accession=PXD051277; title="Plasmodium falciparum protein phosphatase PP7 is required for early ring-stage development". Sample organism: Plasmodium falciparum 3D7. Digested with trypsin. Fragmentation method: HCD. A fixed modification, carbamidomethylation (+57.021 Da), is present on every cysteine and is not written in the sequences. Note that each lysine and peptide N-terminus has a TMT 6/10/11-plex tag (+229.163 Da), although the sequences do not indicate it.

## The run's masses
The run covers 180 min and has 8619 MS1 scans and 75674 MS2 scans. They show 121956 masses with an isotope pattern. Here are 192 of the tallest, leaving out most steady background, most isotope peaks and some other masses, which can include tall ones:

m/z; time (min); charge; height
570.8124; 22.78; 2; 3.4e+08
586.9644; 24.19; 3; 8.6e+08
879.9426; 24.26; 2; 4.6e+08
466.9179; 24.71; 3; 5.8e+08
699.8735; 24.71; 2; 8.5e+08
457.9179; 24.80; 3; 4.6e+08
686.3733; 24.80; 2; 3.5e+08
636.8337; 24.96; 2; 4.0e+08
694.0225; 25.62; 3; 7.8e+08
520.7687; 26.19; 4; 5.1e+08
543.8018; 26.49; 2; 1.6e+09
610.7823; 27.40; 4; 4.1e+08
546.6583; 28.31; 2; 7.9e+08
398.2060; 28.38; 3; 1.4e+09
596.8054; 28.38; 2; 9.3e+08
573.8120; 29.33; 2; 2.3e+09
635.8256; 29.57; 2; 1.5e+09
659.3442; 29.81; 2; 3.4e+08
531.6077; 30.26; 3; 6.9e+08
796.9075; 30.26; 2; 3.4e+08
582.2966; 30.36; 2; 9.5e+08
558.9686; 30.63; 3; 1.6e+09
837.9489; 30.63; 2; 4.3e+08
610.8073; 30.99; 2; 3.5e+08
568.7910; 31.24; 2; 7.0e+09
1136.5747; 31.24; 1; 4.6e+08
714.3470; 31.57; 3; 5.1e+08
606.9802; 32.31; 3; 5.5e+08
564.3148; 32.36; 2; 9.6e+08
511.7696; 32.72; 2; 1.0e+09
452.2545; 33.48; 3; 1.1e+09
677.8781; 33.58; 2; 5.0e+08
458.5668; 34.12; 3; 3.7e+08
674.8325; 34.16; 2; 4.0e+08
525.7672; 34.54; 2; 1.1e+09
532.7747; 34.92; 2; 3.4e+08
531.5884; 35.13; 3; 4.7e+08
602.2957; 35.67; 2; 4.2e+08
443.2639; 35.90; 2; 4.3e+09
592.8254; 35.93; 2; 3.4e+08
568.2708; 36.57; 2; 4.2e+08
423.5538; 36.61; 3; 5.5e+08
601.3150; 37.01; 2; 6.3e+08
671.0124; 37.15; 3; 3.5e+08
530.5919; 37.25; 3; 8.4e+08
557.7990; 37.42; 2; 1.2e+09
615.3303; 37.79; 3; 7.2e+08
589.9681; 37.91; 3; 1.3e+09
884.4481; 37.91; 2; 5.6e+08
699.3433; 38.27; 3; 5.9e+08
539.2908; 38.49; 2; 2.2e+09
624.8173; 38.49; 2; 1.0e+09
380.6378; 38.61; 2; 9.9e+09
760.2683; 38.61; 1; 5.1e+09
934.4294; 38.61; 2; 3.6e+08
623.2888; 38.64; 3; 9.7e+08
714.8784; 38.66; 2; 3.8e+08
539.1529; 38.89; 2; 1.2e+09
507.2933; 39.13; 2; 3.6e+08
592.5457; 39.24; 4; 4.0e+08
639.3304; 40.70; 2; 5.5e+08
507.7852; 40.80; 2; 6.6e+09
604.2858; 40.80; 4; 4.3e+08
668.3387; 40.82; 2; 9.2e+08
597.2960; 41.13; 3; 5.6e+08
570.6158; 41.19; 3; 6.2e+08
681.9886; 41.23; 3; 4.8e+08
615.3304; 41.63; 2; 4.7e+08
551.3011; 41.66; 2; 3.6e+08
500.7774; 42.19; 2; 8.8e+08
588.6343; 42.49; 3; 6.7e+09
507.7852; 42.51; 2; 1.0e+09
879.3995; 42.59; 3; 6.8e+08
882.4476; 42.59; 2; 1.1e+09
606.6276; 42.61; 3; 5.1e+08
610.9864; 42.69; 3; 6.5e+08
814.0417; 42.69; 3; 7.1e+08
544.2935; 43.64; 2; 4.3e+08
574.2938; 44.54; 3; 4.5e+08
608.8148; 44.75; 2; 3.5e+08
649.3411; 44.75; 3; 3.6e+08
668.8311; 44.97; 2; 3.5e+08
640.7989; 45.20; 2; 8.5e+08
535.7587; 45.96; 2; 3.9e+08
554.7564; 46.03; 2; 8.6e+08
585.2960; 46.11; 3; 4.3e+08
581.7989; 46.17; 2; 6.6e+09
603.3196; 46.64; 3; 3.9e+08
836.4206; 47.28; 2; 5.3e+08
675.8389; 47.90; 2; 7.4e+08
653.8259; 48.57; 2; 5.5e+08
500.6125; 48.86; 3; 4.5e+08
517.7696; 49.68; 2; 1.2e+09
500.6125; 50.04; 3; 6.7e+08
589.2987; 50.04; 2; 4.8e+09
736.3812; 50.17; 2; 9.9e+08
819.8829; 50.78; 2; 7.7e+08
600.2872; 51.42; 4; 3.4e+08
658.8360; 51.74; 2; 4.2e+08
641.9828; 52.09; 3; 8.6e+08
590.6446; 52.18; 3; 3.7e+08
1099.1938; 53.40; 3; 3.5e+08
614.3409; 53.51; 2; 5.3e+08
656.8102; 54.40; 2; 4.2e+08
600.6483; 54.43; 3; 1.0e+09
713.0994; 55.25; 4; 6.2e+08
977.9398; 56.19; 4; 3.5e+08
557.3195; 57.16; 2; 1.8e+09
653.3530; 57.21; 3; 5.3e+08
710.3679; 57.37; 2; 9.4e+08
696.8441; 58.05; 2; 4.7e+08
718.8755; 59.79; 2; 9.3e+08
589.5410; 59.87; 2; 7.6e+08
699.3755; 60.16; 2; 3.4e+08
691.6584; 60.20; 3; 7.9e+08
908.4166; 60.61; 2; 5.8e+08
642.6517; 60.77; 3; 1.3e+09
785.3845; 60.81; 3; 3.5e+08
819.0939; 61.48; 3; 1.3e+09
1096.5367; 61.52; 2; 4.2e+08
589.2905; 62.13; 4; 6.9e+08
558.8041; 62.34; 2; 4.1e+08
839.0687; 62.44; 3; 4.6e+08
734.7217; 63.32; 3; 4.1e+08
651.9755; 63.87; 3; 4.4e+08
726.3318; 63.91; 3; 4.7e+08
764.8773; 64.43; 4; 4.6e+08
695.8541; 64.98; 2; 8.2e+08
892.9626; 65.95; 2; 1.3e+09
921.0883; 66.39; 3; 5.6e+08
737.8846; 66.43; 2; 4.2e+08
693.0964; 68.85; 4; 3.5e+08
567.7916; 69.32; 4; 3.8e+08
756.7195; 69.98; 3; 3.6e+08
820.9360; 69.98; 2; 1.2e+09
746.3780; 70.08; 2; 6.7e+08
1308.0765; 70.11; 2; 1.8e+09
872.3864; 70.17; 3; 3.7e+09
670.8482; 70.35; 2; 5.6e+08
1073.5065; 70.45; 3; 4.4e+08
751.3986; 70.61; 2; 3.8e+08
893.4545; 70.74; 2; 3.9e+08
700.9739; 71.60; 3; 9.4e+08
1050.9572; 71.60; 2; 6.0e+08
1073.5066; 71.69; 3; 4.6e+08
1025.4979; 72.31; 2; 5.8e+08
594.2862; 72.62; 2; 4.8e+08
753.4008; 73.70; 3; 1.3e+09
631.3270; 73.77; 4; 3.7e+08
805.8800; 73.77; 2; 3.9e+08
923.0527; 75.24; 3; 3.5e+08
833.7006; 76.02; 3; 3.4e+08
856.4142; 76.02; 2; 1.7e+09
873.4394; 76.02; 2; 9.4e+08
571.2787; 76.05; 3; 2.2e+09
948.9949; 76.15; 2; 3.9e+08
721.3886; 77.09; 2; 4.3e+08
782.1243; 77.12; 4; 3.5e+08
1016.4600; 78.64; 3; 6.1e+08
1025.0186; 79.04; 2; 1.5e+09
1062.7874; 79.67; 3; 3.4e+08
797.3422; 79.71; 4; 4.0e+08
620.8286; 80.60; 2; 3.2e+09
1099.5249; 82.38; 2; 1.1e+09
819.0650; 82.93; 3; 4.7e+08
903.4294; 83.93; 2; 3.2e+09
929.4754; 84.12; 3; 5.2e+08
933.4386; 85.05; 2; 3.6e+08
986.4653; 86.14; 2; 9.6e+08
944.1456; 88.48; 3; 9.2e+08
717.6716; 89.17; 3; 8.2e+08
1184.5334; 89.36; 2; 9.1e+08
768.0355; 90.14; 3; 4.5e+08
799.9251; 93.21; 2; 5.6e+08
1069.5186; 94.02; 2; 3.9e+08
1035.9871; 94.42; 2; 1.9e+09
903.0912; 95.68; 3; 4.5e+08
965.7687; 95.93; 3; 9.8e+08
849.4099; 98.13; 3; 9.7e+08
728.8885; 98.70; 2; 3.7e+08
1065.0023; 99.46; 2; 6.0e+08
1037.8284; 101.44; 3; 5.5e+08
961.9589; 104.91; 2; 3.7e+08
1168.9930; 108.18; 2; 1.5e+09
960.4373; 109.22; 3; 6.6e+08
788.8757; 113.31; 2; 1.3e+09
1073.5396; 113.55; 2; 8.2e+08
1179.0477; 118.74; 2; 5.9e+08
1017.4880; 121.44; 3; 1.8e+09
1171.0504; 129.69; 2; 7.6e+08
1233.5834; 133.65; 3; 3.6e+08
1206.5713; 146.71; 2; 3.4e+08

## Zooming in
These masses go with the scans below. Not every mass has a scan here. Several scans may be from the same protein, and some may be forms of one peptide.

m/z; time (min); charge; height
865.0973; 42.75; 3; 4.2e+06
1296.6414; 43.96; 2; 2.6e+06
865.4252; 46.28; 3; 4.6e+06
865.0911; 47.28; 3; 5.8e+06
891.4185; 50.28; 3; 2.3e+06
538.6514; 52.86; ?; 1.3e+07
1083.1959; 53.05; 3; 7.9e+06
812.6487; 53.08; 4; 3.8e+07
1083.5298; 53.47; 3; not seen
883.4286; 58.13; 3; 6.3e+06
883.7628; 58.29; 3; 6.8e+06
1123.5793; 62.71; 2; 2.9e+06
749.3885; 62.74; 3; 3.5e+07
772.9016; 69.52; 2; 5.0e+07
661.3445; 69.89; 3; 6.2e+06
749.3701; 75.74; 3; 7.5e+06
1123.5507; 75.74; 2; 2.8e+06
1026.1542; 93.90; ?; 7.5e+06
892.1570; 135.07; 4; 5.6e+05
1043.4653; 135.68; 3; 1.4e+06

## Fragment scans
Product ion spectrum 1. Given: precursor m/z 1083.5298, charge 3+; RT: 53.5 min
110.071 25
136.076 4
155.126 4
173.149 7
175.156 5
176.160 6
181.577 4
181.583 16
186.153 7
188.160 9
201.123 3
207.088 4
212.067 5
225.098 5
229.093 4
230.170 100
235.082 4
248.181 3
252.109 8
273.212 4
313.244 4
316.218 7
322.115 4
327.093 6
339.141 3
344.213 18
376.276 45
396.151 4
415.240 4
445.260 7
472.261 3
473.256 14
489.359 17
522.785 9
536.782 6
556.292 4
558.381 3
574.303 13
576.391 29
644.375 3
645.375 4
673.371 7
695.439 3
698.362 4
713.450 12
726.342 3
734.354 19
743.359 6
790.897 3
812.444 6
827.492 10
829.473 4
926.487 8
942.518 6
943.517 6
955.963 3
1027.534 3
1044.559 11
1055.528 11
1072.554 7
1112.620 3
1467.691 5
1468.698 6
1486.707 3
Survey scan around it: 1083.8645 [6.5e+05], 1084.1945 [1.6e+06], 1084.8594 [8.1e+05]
Candidates:
#1 NETVRNEPS[Phospho]NDITNNQGIDNHSLK picked at isotope +1 - 95%
Source protein: Ribonuclease, putative (PF3D7_0615400, C6KSZ5)
What each peak is:
m/z 110.071: H immonium
m/z 201.123: int TV
m/z 207.088: int HS-H2O
m/z 225.098: int HS
m/z 229.093: int NN
m/z 230.170: intact tag
m/z 252.109: int NH
m/z 316.218: a1
m/z 339.141: int NHS
m/z 344.213: b1
m/z 376.276: y1
m/z 415.240: b5++
m/z 445.260: a2
m/z 472.261: b6++
m/z 473.256: b2
m/z 489.359: y2
m/z 536.782: b7++
m/z 556.292: b3-H2O
m/z 558.381: y3-H2O
m/z 574.303: b3
m/z 576.391: y3
m/z 645.375: a4
m/z 673.371: b4
m/z 695.439: y4-H2O
m/z 713.450: y4
m/z 734.354: b11-H3PO4++
m/z 790.897: b12-H3PO4++
m/z 812.444: b5-NH3
m/z 827.492: y5
m/z 829.473: b5
m/z 926.487: b6-NH3
m/z 942.518: y6
m/z 943.517: b6
m/z 1044.559: a7
m/z 1055.528: b7-NH3
m/z 1072.554: b7
m/z 1112.620: y8
m/z 1467.691: b11-H3PO4
m/z 1468.698: b11-H3PO4 M+1

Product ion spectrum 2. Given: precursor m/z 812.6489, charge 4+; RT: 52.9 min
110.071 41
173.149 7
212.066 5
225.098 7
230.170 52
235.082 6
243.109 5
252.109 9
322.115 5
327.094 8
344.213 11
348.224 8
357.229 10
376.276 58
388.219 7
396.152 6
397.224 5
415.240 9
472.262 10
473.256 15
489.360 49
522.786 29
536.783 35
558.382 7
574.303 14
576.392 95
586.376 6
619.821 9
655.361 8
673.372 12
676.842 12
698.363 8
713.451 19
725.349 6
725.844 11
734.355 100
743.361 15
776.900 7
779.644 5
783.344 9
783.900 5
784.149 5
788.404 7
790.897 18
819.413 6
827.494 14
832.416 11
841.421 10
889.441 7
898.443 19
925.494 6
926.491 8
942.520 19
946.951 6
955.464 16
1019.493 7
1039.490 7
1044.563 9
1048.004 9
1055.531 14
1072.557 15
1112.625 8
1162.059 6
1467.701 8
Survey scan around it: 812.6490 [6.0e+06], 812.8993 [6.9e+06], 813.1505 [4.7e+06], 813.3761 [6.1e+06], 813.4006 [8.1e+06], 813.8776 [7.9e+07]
Candidates:
#1 NETVRNEPS[Phospho]NDITNNQGIDNHSLK - 99%
Source protein: Ribonuclease, putative (PF3D7_0615400, C6KSZ5)
What each peak is:
m/z 110.071: H immonium
m/z 225.098: int HS
m/z 230.170: intact tag
m/z 243.109: int NQ
m/z 252.109: int NH
m/z 344.213: b1
m/z 348.224: y4-H2O++
m/z 357.229: y4++
m/z 376.276: y1
m/z 415.240: b5++
m/z 472.262: b6++
m/z 473.256: b2
m/z 489.360: y2
m/z 536.783: b7++
m/z 558.382: y3-H2O
m/z 574.303: b3
m/z 576.392: y3
m/z 619.821: b9-H3PO4++
m/z 655.361: b4-H2O
m/z 673.372: b4
m/z 676.842: b10-H3PO4++
m/z 713.451: y4
m/z 734.355: b11-H3PO4++
m/z 776.900: y12-NH3++
m/z 783.344: b11++
m/z 790.897: b12-H3PO4++
m/z 827.494: y5
m/z 841.421: b13-H3PO4++
m/z 898.443: b14-H3PO4++
m/z 926.491: b6-NH3
m/z 942.520: y6
m/z 955.464: b15-H3PO4++
m/z 1019.493: b16-H3PO4++
m/z 1044.563: a7
m/z 1048.004: b17-H3PO4++
m/z 1055.531: b7-NH3
m/z 1072.557: b7
m/z 1112.625: y8
m/z 1162.059: b19-H3PO4++
m/z 1467.701: b11-H3PO4

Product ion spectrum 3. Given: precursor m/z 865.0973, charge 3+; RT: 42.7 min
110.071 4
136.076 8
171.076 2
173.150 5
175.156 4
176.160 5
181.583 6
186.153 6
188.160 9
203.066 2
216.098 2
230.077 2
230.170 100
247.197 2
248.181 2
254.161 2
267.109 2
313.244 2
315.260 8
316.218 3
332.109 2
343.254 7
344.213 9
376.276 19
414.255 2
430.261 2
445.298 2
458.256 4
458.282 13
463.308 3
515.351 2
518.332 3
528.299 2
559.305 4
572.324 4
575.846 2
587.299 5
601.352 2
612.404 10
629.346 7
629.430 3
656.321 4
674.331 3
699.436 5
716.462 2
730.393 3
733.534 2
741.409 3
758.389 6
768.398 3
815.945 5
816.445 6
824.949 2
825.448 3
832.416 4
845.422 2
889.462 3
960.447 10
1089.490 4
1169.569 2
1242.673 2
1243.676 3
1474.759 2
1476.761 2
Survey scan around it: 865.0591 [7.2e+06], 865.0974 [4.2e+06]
Candidates:
#1 NNESLT[Phospho]NTSGDDTSNKK picked at isotope +1 - 35%
#2 NNESLTNTS[Phospho]GDDTSNKK picked at isotope +1 - 30%
#3 NNESLTNT[Phospho]SGDDTSNKK picked at isotope +1 - 20%
Source protein: Ribonuclease, putative (PF3D7_0615400, C6KSZ5)
What each peak is for the first candidate:
m/z 230.170: intact tag
m/z 316.218: a1
m/z 344.213: b1
m/z 376.276: y1
m/z 430.261: a2
m/z 458.256: b2
m/z 518.332: y5++
m/z 559.305: a3
m/z 575.846: y6++
m/z 587.299: b3
m/z 656.321: b4-H2O
m/z 674.331: b4
m/z 733.534: y2

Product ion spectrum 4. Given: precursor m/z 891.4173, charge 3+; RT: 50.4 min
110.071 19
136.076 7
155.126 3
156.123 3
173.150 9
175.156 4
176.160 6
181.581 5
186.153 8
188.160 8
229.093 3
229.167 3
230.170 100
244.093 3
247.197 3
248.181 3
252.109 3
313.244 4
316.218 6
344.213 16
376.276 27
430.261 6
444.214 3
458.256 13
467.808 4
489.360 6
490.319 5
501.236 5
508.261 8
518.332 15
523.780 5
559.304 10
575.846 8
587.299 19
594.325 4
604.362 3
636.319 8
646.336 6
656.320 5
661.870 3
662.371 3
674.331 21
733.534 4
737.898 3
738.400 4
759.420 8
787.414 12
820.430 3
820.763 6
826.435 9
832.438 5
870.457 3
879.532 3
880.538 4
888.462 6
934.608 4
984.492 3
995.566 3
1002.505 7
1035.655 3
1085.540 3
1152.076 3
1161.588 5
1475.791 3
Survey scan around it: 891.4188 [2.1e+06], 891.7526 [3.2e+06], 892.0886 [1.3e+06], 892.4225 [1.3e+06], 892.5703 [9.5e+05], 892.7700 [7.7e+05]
Candidates:
#1 NNESLTNT[Phospho]S[Phospho]GDDTSNKK - 98%
Source protein: Ribonuclease, putative (PF3D7_0615400, C6KSZ5)
What each peak is:
m/z 230.170: intact tag
m/z 316.218: a1
m/z 344.213: b1
m/z 376.276: y1
m/z 430.261: a2
m/z 458.256: b2
m/z 467.808: y4++
m/z 518.332: y5++
m/z 559.304: a3
m/z 575.846: y6++
m/z 587.299: b3
m/z 646.336: a4
m/z 656.320: b4-H2O
m/z 661.870: y8++
m/z 662.371: y8++ M+1
m/z 674.331: b4
m/z 733.534: y2
m/z 759.420: a5
m/z 787.414: b5
m/z 870.457: b6-H2O
m/z 888.462: b6
m/z 934.608: y4
m/z 984.492: b7-H2O
m/z 1002.505: b7
m/z 1035.655: y5
m/z 1085.540: b8-H3PO4

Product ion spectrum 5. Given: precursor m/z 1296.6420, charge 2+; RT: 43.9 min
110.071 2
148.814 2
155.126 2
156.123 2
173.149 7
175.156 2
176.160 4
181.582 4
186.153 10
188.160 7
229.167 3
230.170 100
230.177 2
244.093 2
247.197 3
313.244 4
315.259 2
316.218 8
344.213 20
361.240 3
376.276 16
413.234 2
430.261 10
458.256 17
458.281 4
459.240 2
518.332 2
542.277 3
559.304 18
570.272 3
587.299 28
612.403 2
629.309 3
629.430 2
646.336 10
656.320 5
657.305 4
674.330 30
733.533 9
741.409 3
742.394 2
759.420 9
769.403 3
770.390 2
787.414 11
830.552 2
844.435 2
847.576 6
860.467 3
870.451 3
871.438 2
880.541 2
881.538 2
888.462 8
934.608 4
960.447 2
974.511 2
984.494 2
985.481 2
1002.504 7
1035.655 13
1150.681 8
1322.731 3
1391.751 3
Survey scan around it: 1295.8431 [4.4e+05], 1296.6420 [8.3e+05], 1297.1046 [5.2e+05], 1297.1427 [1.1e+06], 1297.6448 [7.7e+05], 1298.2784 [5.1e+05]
Compared with scan 4, the neutral mass is about 79.96 Da lighter. Recurring here: that scan's b4, b5, b6, b7, y1, y2, y4 and y5.
Candidates:
#1 NNESLTNTS[Phospho]GDDTSNKK - 75%
#2 NNESLTNT[Phospho]SGDDTSNKK - 20%
Source protein: Ribonuclease, putative (PF3D7_0615400, C6KSZ5)
What each peak is for the first candidate:
m/z 230.170: intact tag
m/z 244.093: int NE
m/z 316.218: a1
m/z 344.213: b1
m/z 376.276: y1
m/z 430.261: a2
m/z 458.256: b2
m/z 559.304: a3
m/z 570.272: b3-NH3
m/z 587.299: b3
m/z 646.336: a4
m/z 656.320: b4-H2O
m/z 657.305: b4-NH3
m/z 674.330: b4
m/z 733.533: y2
m/z 759.420: a5
m/z 769.403: b5-H2O
m/z 770.390: b5-NH3
m/z 787.414: b5
m/z 830.552: y3-NH3
m/z 847.576: y3
m/z 860.467: a6
m/z 870.451: b6-H2O
m/z 871.438: b6-NH3
m/z 888.462: b6
m/z 934.608: y4
m/z 974.511: a7
m/z 984.494: b7-H2O
m/z 985.481: b7-NH3
m/z 1002.504: b7
m/z 1035.655: y5
m/z 1150.681: y6
m/z 1322.731: y8
m/z 1391.751: y9-H3PO4

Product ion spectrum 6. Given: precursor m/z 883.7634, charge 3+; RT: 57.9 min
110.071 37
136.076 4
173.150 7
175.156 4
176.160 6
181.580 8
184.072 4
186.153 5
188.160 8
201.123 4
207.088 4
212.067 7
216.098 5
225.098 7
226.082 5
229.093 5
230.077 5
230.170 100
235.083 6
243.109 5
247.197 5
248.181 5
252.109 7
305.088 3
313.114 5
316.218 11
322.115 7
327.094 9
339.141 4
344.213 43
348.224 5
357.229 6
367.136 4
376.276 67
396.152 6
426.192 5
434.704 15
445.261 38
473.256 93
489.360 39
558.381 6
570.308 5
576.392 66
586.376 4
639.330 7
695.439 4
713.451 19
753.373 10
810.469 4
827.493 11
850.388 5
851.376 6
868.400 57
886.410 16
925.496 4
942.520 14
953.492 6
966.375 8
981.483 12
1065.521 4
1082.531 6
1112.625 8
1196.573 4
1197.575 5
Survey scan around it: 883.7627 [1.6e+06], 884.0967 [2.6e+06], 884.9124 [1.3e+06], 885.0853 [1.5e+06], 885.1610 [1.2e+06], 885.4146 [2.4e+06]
Candidates:
#1 NEPS[Phospho]NDITNNQGIDNHSLK picked at isotope +1 - 99%
Source protein: Ribonuclease, putative (PF3D7_0615400, C6KSZ5)
What each peak is:
m/z 110.071: H immonium
m/z 201.123: int SL
m/z 207.088: int HS-H2O
m/z 216.098: int TN
m/z 225.098: int HS
m/z 229.093: int NN
m/z 230.077: int ND
m/z 230.170: intact tag
m/z 243.109: int NQ
m/z 252.109: int NH
m/z 316.218: a1
m/z 339.141: int NHS
m/z 344.213: b1
m/z 348.224: y4-H2O++
m/z 357.229: y4++
m/z 367.136: int DNH
m/z 376.276: y1
m/z 445.261: a2
m/z 473.256: b2
m/z 489.360: y2
m/z 558.381: y3-H2O
m/z 570.308: b3
m/z 576.392: y3
m/z 639.330: b4-H3PO4
m/z 695.439: y4-H2O
m/z 713.451: y4
m/z 753.373: b5-H3PO4
m/z 810.469: y5-NH3
m/z 827.493: y5
m/z 868.400: b6-H3PO4
m/z 925.496: y6-NH3
m/z 942.520: y6
m/z 966.375: b6
m/z 981.483: b7-H3PO4
m/z 1082.531: b8-H3PO4
m/z 1112.625: y8
m/z 1196.573: b9-H3PO4
m/z 1197.575: b9-H3PO4 M+1

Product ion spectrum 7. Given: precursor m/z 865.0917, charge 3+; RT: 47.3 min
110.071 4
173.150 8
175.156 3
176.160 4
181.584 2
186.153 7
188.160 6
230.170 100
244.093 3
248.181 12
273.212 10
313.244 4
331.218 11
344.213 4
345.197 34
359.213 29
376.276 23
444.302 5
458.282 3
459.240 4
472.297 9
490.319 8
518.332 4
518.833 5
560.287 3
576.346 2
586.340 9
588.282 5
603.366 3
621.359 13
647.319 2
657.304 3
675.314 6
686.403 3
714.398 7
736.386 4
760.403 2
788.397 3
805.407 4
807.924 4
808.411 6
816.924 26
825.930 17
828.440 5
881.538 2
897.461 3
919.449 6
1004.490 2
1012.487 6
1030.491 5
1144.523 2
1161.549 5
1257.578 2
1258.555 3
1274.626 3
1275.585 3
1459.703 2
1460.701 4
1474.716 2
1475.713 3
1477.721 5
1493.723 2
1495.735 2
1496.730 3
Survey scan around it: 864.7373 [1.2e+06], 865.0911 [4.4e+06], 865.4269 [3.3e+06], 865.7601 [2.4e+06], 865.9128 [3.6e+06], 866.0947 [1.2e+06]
Candidates:
#1 N[Deamidated]NES[Phospho]LTNTSGDDTSNKK - 25%
#2 NN[Deamidated]ES[Phospho]LTNTSGDDTSNKK - 5%
Source protein: Ribonuclease, putative (PF3D7_0615400, C6KSZ5), if the peptide is right
What each peak is for the first candidate:
m/z 230.170: intact tag
m/z 345.197: b1
m/z 376.276: y1
m/z 459.240: b2
m/z 518.332: y5++
m/z 518.833: y5++ M+1
m/z 560.287: a3
m/z 588.282: b3
m/z 657.304: b4-H3PO4

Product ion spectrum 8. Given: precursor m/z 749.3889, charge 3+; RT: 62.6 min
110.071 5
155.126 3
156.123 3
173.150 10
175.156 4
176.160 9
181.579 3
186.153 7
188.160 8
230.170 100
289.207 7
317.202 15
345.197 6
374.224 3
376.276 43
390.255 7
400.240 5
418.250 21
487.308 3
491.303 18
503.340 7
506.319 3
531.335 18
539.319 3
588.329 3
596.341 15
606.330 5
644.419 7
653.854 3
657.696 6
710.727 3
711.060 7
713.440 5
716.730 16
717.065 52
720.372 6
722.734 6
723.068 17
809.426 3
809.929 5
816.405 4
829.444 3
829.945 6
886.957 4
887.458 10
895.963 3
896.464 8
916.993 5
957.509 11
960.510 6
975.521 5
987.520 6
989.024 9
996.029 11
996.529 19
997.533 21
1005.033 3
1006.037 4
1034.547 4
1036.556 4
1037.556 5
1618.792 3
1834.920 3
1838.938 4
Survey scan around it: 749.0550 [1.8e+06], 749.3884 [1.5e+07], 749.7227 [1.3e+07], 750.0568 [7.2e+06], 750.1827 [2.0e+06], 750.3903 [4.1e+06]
Candidates:
#1 STLLS[Phospho]EDNKNDDK - 99%
Source protein: Ribonuclease, putative (PF3D7_0615400, C6KSZ5)
What each peak is:
m/z 230.170: intact tag
m/z 289.207: a1
m/z 317.202: b1
m/z 376.276: y1
m/z 390.255: a2
m/z 400.240: b2-H2O
m/z 418.250: b2
m/z 491.303: y2
m/z 503.340: a3
m/z 531.335: b3
m/z 539.319: y5++
m/z 596.341: y6++
m/z 606.330: y3
m/z 644.419: b4
m/z 653.854: y7++
m/z 713.440: b5-H3PO4
m/z 716.730: precursor-H3PO4+++
m/z 720.372: y4
m/z 809.426: y10-H3PO4++
m/z 809.929: y10-H3PO4++ M+1
m/z 829.444: b11-H3PO4++
m/z 829.945: b11-H3PO4++ M+1
m/z 886.957: b12-H3PO4++
m/z 957.509: b7-H3PO4

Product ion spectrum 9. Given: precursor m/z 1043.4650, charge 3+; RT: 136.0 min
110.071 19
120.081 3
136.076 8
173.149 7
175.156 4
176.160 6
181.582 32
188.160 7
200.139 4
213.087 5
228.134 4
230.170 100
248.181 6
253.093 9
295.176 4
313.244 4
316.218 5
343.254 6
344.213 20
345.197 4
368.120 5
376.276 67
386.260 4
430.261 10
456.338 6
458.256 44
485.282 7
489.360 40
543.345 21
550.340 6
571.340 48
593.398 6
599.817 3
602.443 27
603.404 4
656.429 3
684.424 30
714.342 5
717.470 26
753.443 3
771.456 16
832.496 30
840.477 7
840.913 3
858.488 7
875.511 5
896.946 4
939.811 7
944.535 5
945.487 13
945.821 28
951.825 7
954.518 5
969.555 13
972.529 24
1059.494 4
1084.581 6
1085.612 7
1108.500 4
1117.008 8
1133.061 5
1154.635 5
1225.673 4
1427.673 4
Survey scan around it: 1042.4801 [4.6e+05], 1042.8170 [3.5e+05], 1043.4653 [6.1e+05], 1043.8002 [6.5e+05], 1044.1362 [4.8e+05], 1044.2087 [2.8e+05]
Candidates:
#1 NNILSSNLS[Phospho]AS[Phospho]LS[Phospho]CNDHDDILK - 98%
Source protein: Ribonuclease, putative (PF3D7_0615400, C6KSZ5)
What each peak is:
m/z 110.071: H immonium
m/z 200.139: int NI-CO
m/z 228.134: int NI
m/z 230.170: intact tag
m/z 253.093: int DH
m/z 316.218: a1
m/z 344.213: b1
m/z 368.120: int DHD
m/z 376.276: y1
m/z 430.261: a2
m/z 458.256: b2
m/z 485.282: y6++
m/z 489.360: y2
m/z 543.345: a3
m/z 571.340: b3
m/z 599.817: y8++
m/z 602.443: y3
m/z 656.429: a4
m/z 684.424: b4
m/z 714.342: y10-H3PO4++
m/z 717.470: y4
m/z 753.443: b5-H2O
m/z 771.456: b5
m/z 832.496: y5
m/z 840.477: b6-H2O
m/z 858.488: b6
m/z 944.535: a7
m/z 954.518: b7-H2O
m/z 969.555: y6
m/z 972.529: b7
m/z 1084.581: y7
m/z 1085.612: b8
m/z 1154.635: b9-H3PO4
m/z 1225.673: b10-H3PO4
m/z 1427.673: y10-H3PO4

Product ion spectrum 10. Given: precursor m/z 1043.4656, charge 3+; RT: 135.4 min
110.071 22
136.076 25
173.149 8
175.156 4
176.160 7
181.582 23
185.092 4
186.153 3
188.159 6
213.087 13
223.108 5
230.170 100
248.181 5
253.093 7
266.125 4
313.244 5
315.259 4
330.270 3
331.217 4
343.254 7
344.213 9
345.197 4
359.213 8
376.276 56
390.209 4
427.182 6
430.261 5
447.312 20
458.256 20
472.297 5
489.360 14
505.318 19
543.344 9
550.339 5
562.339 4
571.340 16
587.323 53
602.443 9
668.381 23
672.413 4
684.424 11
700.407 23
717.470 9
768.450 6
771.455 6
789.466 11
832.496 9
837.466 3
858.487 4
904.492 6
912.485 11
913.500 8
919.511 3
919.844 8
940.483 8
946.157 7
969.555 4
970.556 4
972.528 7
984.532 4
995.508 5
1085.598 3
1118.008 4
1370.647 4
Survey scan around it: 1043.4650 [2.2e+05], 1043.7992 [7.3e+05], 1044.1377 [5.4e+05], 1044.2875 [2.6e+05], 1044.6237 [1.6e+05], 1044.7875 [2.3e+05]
The same precursor as scan 9. Recurring here: scan 9's b6, b7, y1, y2, y3, y4, y5 and y6.
Candidates:
#1 NNILSSNLS[Phospho]AS[Phospho]LS[Phospho]CNDHDDILK - 90%
Source protein: Ribonuclease, putative (PF3D7_0615400, C6KSZ5)
What each peak is:
m/z 110.071: H immonium
m/z 230.170: intact tag
m/z 344.213: b1
m/z 376.276: y1
m/z 430.261: a2
m/z 458.256: b2
m/z 489.360: y2
m/z 543.344: a3
m/z 571.340: b3
m/z 602.443: y3
m/z 684.424: b4
m/z 717.470: y4
m/z 771.455: b5
m/z 832.496: y5
m/z 858.487: b6
m/z 969.555: y6
m/z 970.556: y6 M+1
m/z 972.528: b7

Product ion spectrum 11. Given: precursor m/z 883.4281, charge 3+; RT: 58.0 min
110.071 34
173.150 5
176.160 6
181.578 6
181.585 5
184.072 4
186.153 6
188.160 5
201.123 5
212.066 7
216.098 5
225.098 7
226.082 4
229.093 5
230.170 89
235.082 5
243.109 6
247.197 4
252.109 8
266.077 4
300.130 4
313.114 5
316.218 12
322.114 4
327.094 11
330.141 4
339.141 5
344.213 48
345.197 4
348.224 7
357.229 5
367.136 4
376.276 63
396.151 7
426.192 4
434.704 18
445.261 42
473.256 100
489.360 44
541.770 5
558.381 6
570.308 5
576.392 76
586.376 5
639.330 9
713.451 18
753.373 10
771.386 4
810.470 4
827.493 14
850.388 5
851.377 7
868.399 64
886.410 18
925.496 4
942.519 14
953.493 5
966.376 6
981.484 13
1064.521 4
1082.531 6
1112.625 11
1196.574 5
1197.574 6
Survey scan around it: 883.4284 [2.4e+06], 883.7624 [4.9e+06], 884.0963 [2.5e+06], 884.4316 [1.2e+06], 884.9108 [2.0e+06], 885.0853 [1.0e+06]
Relative to scan 2, this peptide measures about 599.30 Da lighter. Shared peaks include scan 2's y1, y2, y3, y4, y4++, y5, y6 and y8.
Candidates:
#1 NEPS[Phospho]NDITNNQGIDNHSLK - 99%
Source protein: Ribonuclease, putative (PF3D7_0615400, C6KSZ5)
What each peak is:
m/z 110.071: H immonium
m/z 201.123: int SL
m/z 216.098: int TN
m/z 225.098: int HS
m/z 229.093: int NN
m/z 230.170: intact tag
m/z 243.109: int NQ
m/z 252.109: int NH
m/z 300.130: int NQG
m/z 316.218: a1
m/z 330.141: int TNN
m/z 339.141: int NHS
m/z 344.213: b1
m/z 348.224: y4-H2O++
m/z 357.229: y4++
m/z 367.136: int DNH
m/z 376.276: y1
m/z 445.261: a2
m/z 473.256: b2
m/z 489.360: y2
m/z 558.381: y3-H2O
m/z 570.308: b3
m/z 576.392: y3
m/z 639.330: b4-H3PO4
m/z 713.451: y4
m/z 753.373: b5-H3PO4
m/z 810.470: y5-NH3
m/z 827.493: y5
m/z 868.399: b6-H3PO4
m/z 925.496: y6-NH3
m/z 942.519: y6
m/z 966.376: b6
m/z 981.484: b7-H3PO4
m/z 1082.531: b8-H3PO4
m/z 1112.625: y8
m/z 1196.574: b9-H3PO4
m/z 1197.574: b9-H3PO4 M+1

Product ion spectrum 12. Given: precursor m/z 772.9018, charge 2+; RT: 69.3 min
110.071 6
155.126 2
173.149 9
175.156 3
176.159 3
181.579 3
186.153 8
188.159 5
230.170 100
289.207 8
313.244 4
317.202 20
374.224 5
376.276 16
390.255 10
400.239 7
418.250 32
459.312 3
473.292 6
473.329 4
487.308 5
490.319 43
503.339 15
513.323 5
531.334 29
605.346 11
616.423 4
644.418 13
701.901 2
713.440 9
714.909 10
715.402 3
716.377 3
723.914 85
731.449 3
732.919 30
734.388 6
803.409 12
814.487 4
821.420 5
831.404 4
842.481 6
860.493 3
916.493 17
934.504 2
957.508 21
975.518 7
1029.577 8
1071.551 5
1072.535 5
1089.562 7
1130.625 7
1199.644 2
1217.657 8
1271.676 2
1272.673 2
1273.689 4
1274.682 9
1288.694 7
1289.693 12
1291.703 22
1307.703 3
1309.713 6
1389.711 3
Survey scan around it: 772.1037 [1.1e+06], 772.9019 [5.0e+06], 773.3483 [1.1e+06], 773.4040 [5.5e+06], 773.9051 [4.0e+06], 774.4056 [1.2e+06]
Against scan 8, the neutral mass is about 701.36 Da lighter. Recurring here: scan 8's b1, b2, b3, b4 and y1.
Candidates:
#1 STLLS[Phospho]EDNK - 99%
Source protein: Ribonuclease, putative (PF3D7_0615400, C6KSZ5)
What each peak is:
m/z 230.170: intact tag
m/z 289.207: a1
m/z 317.202: b1
m/z 376.276: y1
m/z 390.255: a2
m/z 400.239: b2-H2O
m/z 418.250: b2
m/z 473.292: y2-NH3
m/z 490.319: y2
m/z 503.339: a3
m/z 513.323: b3-H2O
m/z 531.334: b3
m/z 605.346: y3
m/z 616.423: a4
m/z 644.418: b4
m/z 713.440: b5-H3PO4
m/z 716.377: y4-H2O
m/z 723.914: precursor-H3PO4++
m/z 734.388: y4
m/z 803.409: y5-H3PO4
m/z 842.481: b6-H3PO4
m/z 916.493: y6-H3PO4
m/z 957.508: b7-H3PO4
m/z 1029.577: y7-H3PO4
m/z 1071.551: b8-H3PO4
m/z 1130.625: y8-H3PO4

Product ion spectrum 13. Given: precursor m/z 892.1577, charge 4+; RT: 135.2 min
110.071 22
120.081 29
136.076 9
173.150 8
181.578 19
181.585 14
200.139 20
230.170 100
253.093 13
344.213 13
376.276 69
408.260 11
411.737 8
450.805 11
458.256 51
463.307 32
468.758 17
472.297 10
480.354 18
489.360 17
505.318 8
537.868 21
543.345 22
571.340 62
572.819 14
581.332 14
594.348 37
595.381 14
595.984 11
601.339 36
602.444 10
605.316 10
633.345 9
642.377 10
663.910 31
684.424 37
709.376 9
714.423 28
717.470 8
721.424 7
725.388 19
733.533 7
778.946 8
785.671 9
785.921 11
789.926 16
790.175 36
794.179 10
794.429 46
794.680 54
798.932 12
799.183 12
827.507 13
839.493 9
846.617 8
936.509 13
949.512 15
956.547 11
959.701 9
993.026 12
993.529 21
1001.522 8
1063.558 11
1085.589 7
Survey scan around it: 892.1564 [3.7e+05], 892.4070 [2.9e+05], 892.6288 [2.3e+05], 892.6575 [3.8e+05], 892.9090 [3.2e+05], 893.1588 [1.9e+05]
Candidates:
#1 NNILS[Phospho]S[Phospho]NLS[Phospho]ASLS[Phospho]CNDHDDILKK - 50%
#2 NNILSS[Phospho]NLS[Phospho]AS[Phospho]LS[Phospho]CNDHDDILKK - 15%
#3 NNILS[Phospho]S[Phospho]NLSAS[Phospho]LS[Phospho]CNDHDDILKK - 15%
#4 NNILS[Phospho]SNLS[Phospho]AS[Phospho]LS[Phospho]CNDHDDILKK - 10%
Source protein: Ribonuclease, putative (PF3D7_0615400, C6KSZ5)
What each peak is for the first candidate:
m/z 110.071: H immonium
m/z 230.170: intact tag
m/z 344.213: b1
m/z 376.276: y1
m/z 458.256: b2
m/z 480.354: y4++
m/z 537.868: y5++
m/z 543.345: a3
m/z 571.340: b3
m/z 595.381: y6++
m/z 663.910: y7++
m/z 684.424: b4
m/z 721.424: y8++
m/z 733.533: y2
m/z 846.617: y3
m/z 949.512: y12-H3PO4++
m/z 959.701: y4
m/z 993.026: y13-H3PO4++
m/z 993.529: y13-H3PO4++ M+1

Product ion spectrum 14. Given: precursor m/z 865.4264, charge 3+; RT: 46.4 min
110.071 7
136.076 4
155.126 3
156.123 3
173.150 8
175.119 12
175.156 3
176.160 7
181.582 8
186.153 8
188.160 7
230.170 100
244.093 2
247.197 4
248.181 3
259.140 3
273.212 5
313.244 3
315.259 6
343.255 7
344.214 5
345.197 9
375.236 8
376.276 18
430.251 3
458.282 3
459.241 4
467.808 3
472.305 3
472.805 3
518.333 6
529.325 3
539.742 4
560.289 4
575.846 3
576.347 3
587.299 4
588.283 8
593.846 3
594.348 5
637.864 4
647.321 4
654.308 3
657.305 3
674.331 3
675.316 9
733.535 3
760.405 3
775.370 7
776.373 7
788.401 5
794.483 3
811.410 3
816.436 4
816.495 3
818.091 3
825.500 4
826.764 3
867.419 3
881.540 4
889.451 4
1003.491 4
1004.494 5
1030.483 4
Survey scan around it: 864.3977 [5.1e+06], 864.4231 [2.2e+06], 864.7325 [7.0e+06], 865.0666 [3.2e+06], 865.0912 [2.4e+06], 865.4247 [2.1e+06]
Candidates:
#1 N[Deamidated]NESLT[Phospho]NTSGDDTSNKK picked at isotope +1 - 50%
#2 NN[Deamidated]ESLT[Phospho]NTSGDDTSNKK picked at isotope +1 - 25%
Source protein: Ribonuclease, putative (PF3D7_0615400, C6KSZ5), if the peptide is right
What each peak is for the first candidate:
m/z 230.170: intact tag
m/z 345.197: b1
m/z 376.276: y1
m/z 459.241: b2
m/z 467.808: y4++
m/z 518.333: y5++
m/z 560.289: a3
m/z 575.846: y6++
m/z 576.347: y6++ M+1
m/z 588.283: b3
m/z 647.321: a4
m/z 657.305: b4-H2O
m/z 675.316: b4
m/z 733.535: y2
m/z 760.405: a5
m/z 788.401: b5
m/z 1003.491: y14++

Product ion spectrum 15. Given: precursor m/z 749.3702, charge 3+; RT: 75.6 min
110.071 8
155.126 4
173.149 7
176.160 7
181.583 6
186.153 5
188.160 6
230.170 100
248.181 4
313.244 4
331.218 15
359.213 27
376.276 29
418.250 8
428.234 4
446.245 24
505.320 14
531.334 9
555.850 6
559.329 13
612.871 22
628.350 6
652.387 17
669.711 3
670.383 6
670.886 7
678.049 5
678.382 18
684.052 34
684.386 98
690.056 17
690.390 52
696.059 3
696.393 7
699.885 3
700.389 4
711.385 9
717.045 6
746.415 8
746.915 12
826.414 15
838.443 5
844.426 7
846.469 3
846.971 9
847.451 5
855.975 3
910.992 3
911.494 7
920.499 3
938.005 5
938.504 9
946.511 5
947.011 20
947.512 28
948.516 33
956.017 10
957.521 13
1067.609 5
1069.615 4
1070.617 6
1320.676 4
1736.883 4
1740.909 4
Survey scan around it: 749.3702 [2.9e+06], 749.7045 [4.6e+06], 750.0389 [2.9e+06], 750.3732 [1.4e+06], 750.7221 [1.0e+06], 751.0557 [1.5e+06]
Candidates:
#1 ESIS[Phospho]T[Phospho]DNTKFEK - 98%
Source protein: Ribonuclease, putative (PF3D7_0615400, C6KSZ5)
What each peak is:
m/z 230.170: intact tag
m/z 331.218: a1
m/z 359.213: b1
m/z 376.276: y1
m/z 418.250: a2
m/z 428.234: b2-H2O
m/z 446.245: b2
m/z 505.320: y2
m/z 531.334: a3
m/z 555.850: y5++
m/z 559.329: b3
m/z 612.871: y6++
m/z 628.350: b4-H3PO4
m/z 652.387: y3
m/z 670.383: y7++
m/z 670.886: y7++ M+1

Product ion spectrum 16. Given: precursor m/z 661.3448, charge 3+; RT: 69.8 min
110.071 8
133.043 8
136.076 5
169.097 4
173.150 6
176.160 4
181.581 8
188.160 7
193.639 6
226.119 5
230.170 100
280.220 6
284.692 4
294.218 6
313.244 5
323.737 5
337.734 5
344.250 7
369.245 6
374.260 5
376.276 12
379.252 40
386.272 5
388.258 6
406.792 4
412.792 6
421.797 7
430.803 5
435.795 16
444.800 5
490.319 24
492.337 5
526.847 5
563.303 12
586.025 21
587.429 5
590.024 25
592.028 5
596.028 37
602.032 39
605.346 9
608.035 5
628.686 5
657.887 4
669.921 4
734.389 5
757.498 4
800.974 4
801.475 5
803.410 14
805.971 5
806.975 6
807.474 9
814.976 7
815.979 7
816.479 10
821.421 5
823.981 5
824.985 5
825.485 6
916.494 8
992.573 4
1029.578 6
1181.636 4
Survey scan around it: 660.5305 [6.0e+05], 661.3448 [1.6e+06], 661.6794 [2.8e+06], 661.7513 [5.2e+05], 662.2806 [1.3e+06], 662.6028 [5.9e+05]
Compared with scan 12, the neutral mass is about 437.22 Da heavier. Recurring here: that scan's y1, y2, y3 and y4.
Candidates:
#1 KST[Phospho]LLS[Phospho]EDNK - 95%
Source protein: Ribonuclease, putative (PF3D7_0615400, C6KSZ5)
What each peak is:
m/z 230.170: intact tag
m/z 294.218: b1++
m/z 337.734: b2++
m/z 376.276: y1
m/z 379.252: b3-H3PO4++
m/z 435.795: b4-H3PO4++
m/z 490.319: y2
m/z 492.337: b5-H3PO4++
m/z 587.429: b1
m/z 605.346: y3
m/z 628.686: precursor-H3PO4+++
m/z 734.389: y4
m/z 757.498: b3-H3PO4
m/z 803.410: y5-H3PO4
m/z 916.494: y6-H3PO4
m/z 1029.578: y7-H3PO4

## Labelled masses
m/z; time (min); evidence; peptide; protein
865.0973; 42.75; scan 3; NNESLT[Phospho]NTSGDDTSNKK picked at isotope +1 (site uncertain); Ribonuclease, putative (C6KSZ5)
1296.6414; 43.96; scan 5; NNESLTNTS[Phospho]GDDTSNKK (site uncertain); Ribonuclease, putative (C6KSZ5)
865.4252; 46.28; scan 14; N[Deamidated]NESLT[Phospho]NTSGDDTSNKK picked at isotope +1 (uncertain); Ribonuclease, putative (C6KSZ5), if the peptide is right
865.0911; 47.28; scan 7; N[Deamidated]NES[Phospho]LTNTSGDDTSNKK (only a guess); Ribonuclease, putative (C6KSZ5), if the peptide is right
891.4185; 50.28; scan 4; NNESLTNT[Phospho]S[Phospho]GDDTSNKK; Ribonuclease, putative (C6KSZ5)
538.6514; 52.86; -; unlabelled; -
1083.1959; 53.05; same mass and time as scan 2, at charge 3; NETVRNEPS[Phospho]NDITNNQGIDNHSLK; Ribonuclease, putative (C6KSZ5)
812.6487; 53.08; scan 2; NETVRNEPS[Phospho]NDITNNQGIDNHSLK; Ribonuclease, putative (C6KSZ5)
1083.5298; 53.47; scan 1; NETVRNEPS[Phospho]NDITNNQGIDNHSLK picked at isotope +1; Ribonuclease, putative (C6KSZ5)
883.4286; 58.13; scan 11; NEPS[Phospho]NDITNNQGIDNHSLK; Ribonuclease, putative (C6KSZ5)
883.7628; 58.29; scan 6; NEPS[Phospho]NDITNNQGIDNHSLK picked at isotope +1; Ribonuclease, putative (C6KSZ5)
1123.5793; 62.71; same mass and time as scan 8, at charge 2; STLLS[Phospho]EDNKNDDK; Ribonuclease, putative (C6KSZ5)
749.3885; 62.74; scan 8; STLLS[Phospho]EDNKNDDK; Ribonuclease, putative (C6KSZ5)
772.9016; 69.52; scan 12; STLLS[Phospho]EDNK; Ribonuclease, putative (C6KSZ5)
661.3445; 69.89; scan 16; KST[Phospho]LLS[Phospho]EDNK; Ribonuclease, putative (C6KSZ5)
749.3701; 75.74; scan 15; ESIS[Phospho]T[Phospho]DNTKFEK; Ribonuclease, putative (C6KSZ5)
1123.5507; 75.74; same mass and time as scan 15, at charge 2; ESIS[Phospho]T[Phospho]DNTKFEK; Ribonuclease, putative (C6KSZ5)
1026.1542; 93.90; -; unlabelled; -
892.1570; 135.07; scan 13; NNILS[Phospho]S[Phospho]NLS[Phospho]ASLS[Phospho]CNDHDDILKK (site uncertain); Ribonuclease, putative (C6KSZ5)
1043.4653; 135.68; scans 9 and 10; NNILSSNLS[Phospho]AS[Phospho]LS[Phospho]CNDHDDILK; Ribonuclease, putative (C6KSZ5)

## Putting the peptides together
- Scans 1, 2, 3, 4, 5, 6, 8, 9, 10, 11, 12, 13, 15 and 16: 9 peptides of Ribonuclease, putative (PF3D7_0615400, C6KSZ5). These scans cover residues 136-149, 169-191, 371-394, 607-623 and 919-930 of its 2729 residues. Scans 7 and 14 may belong here too.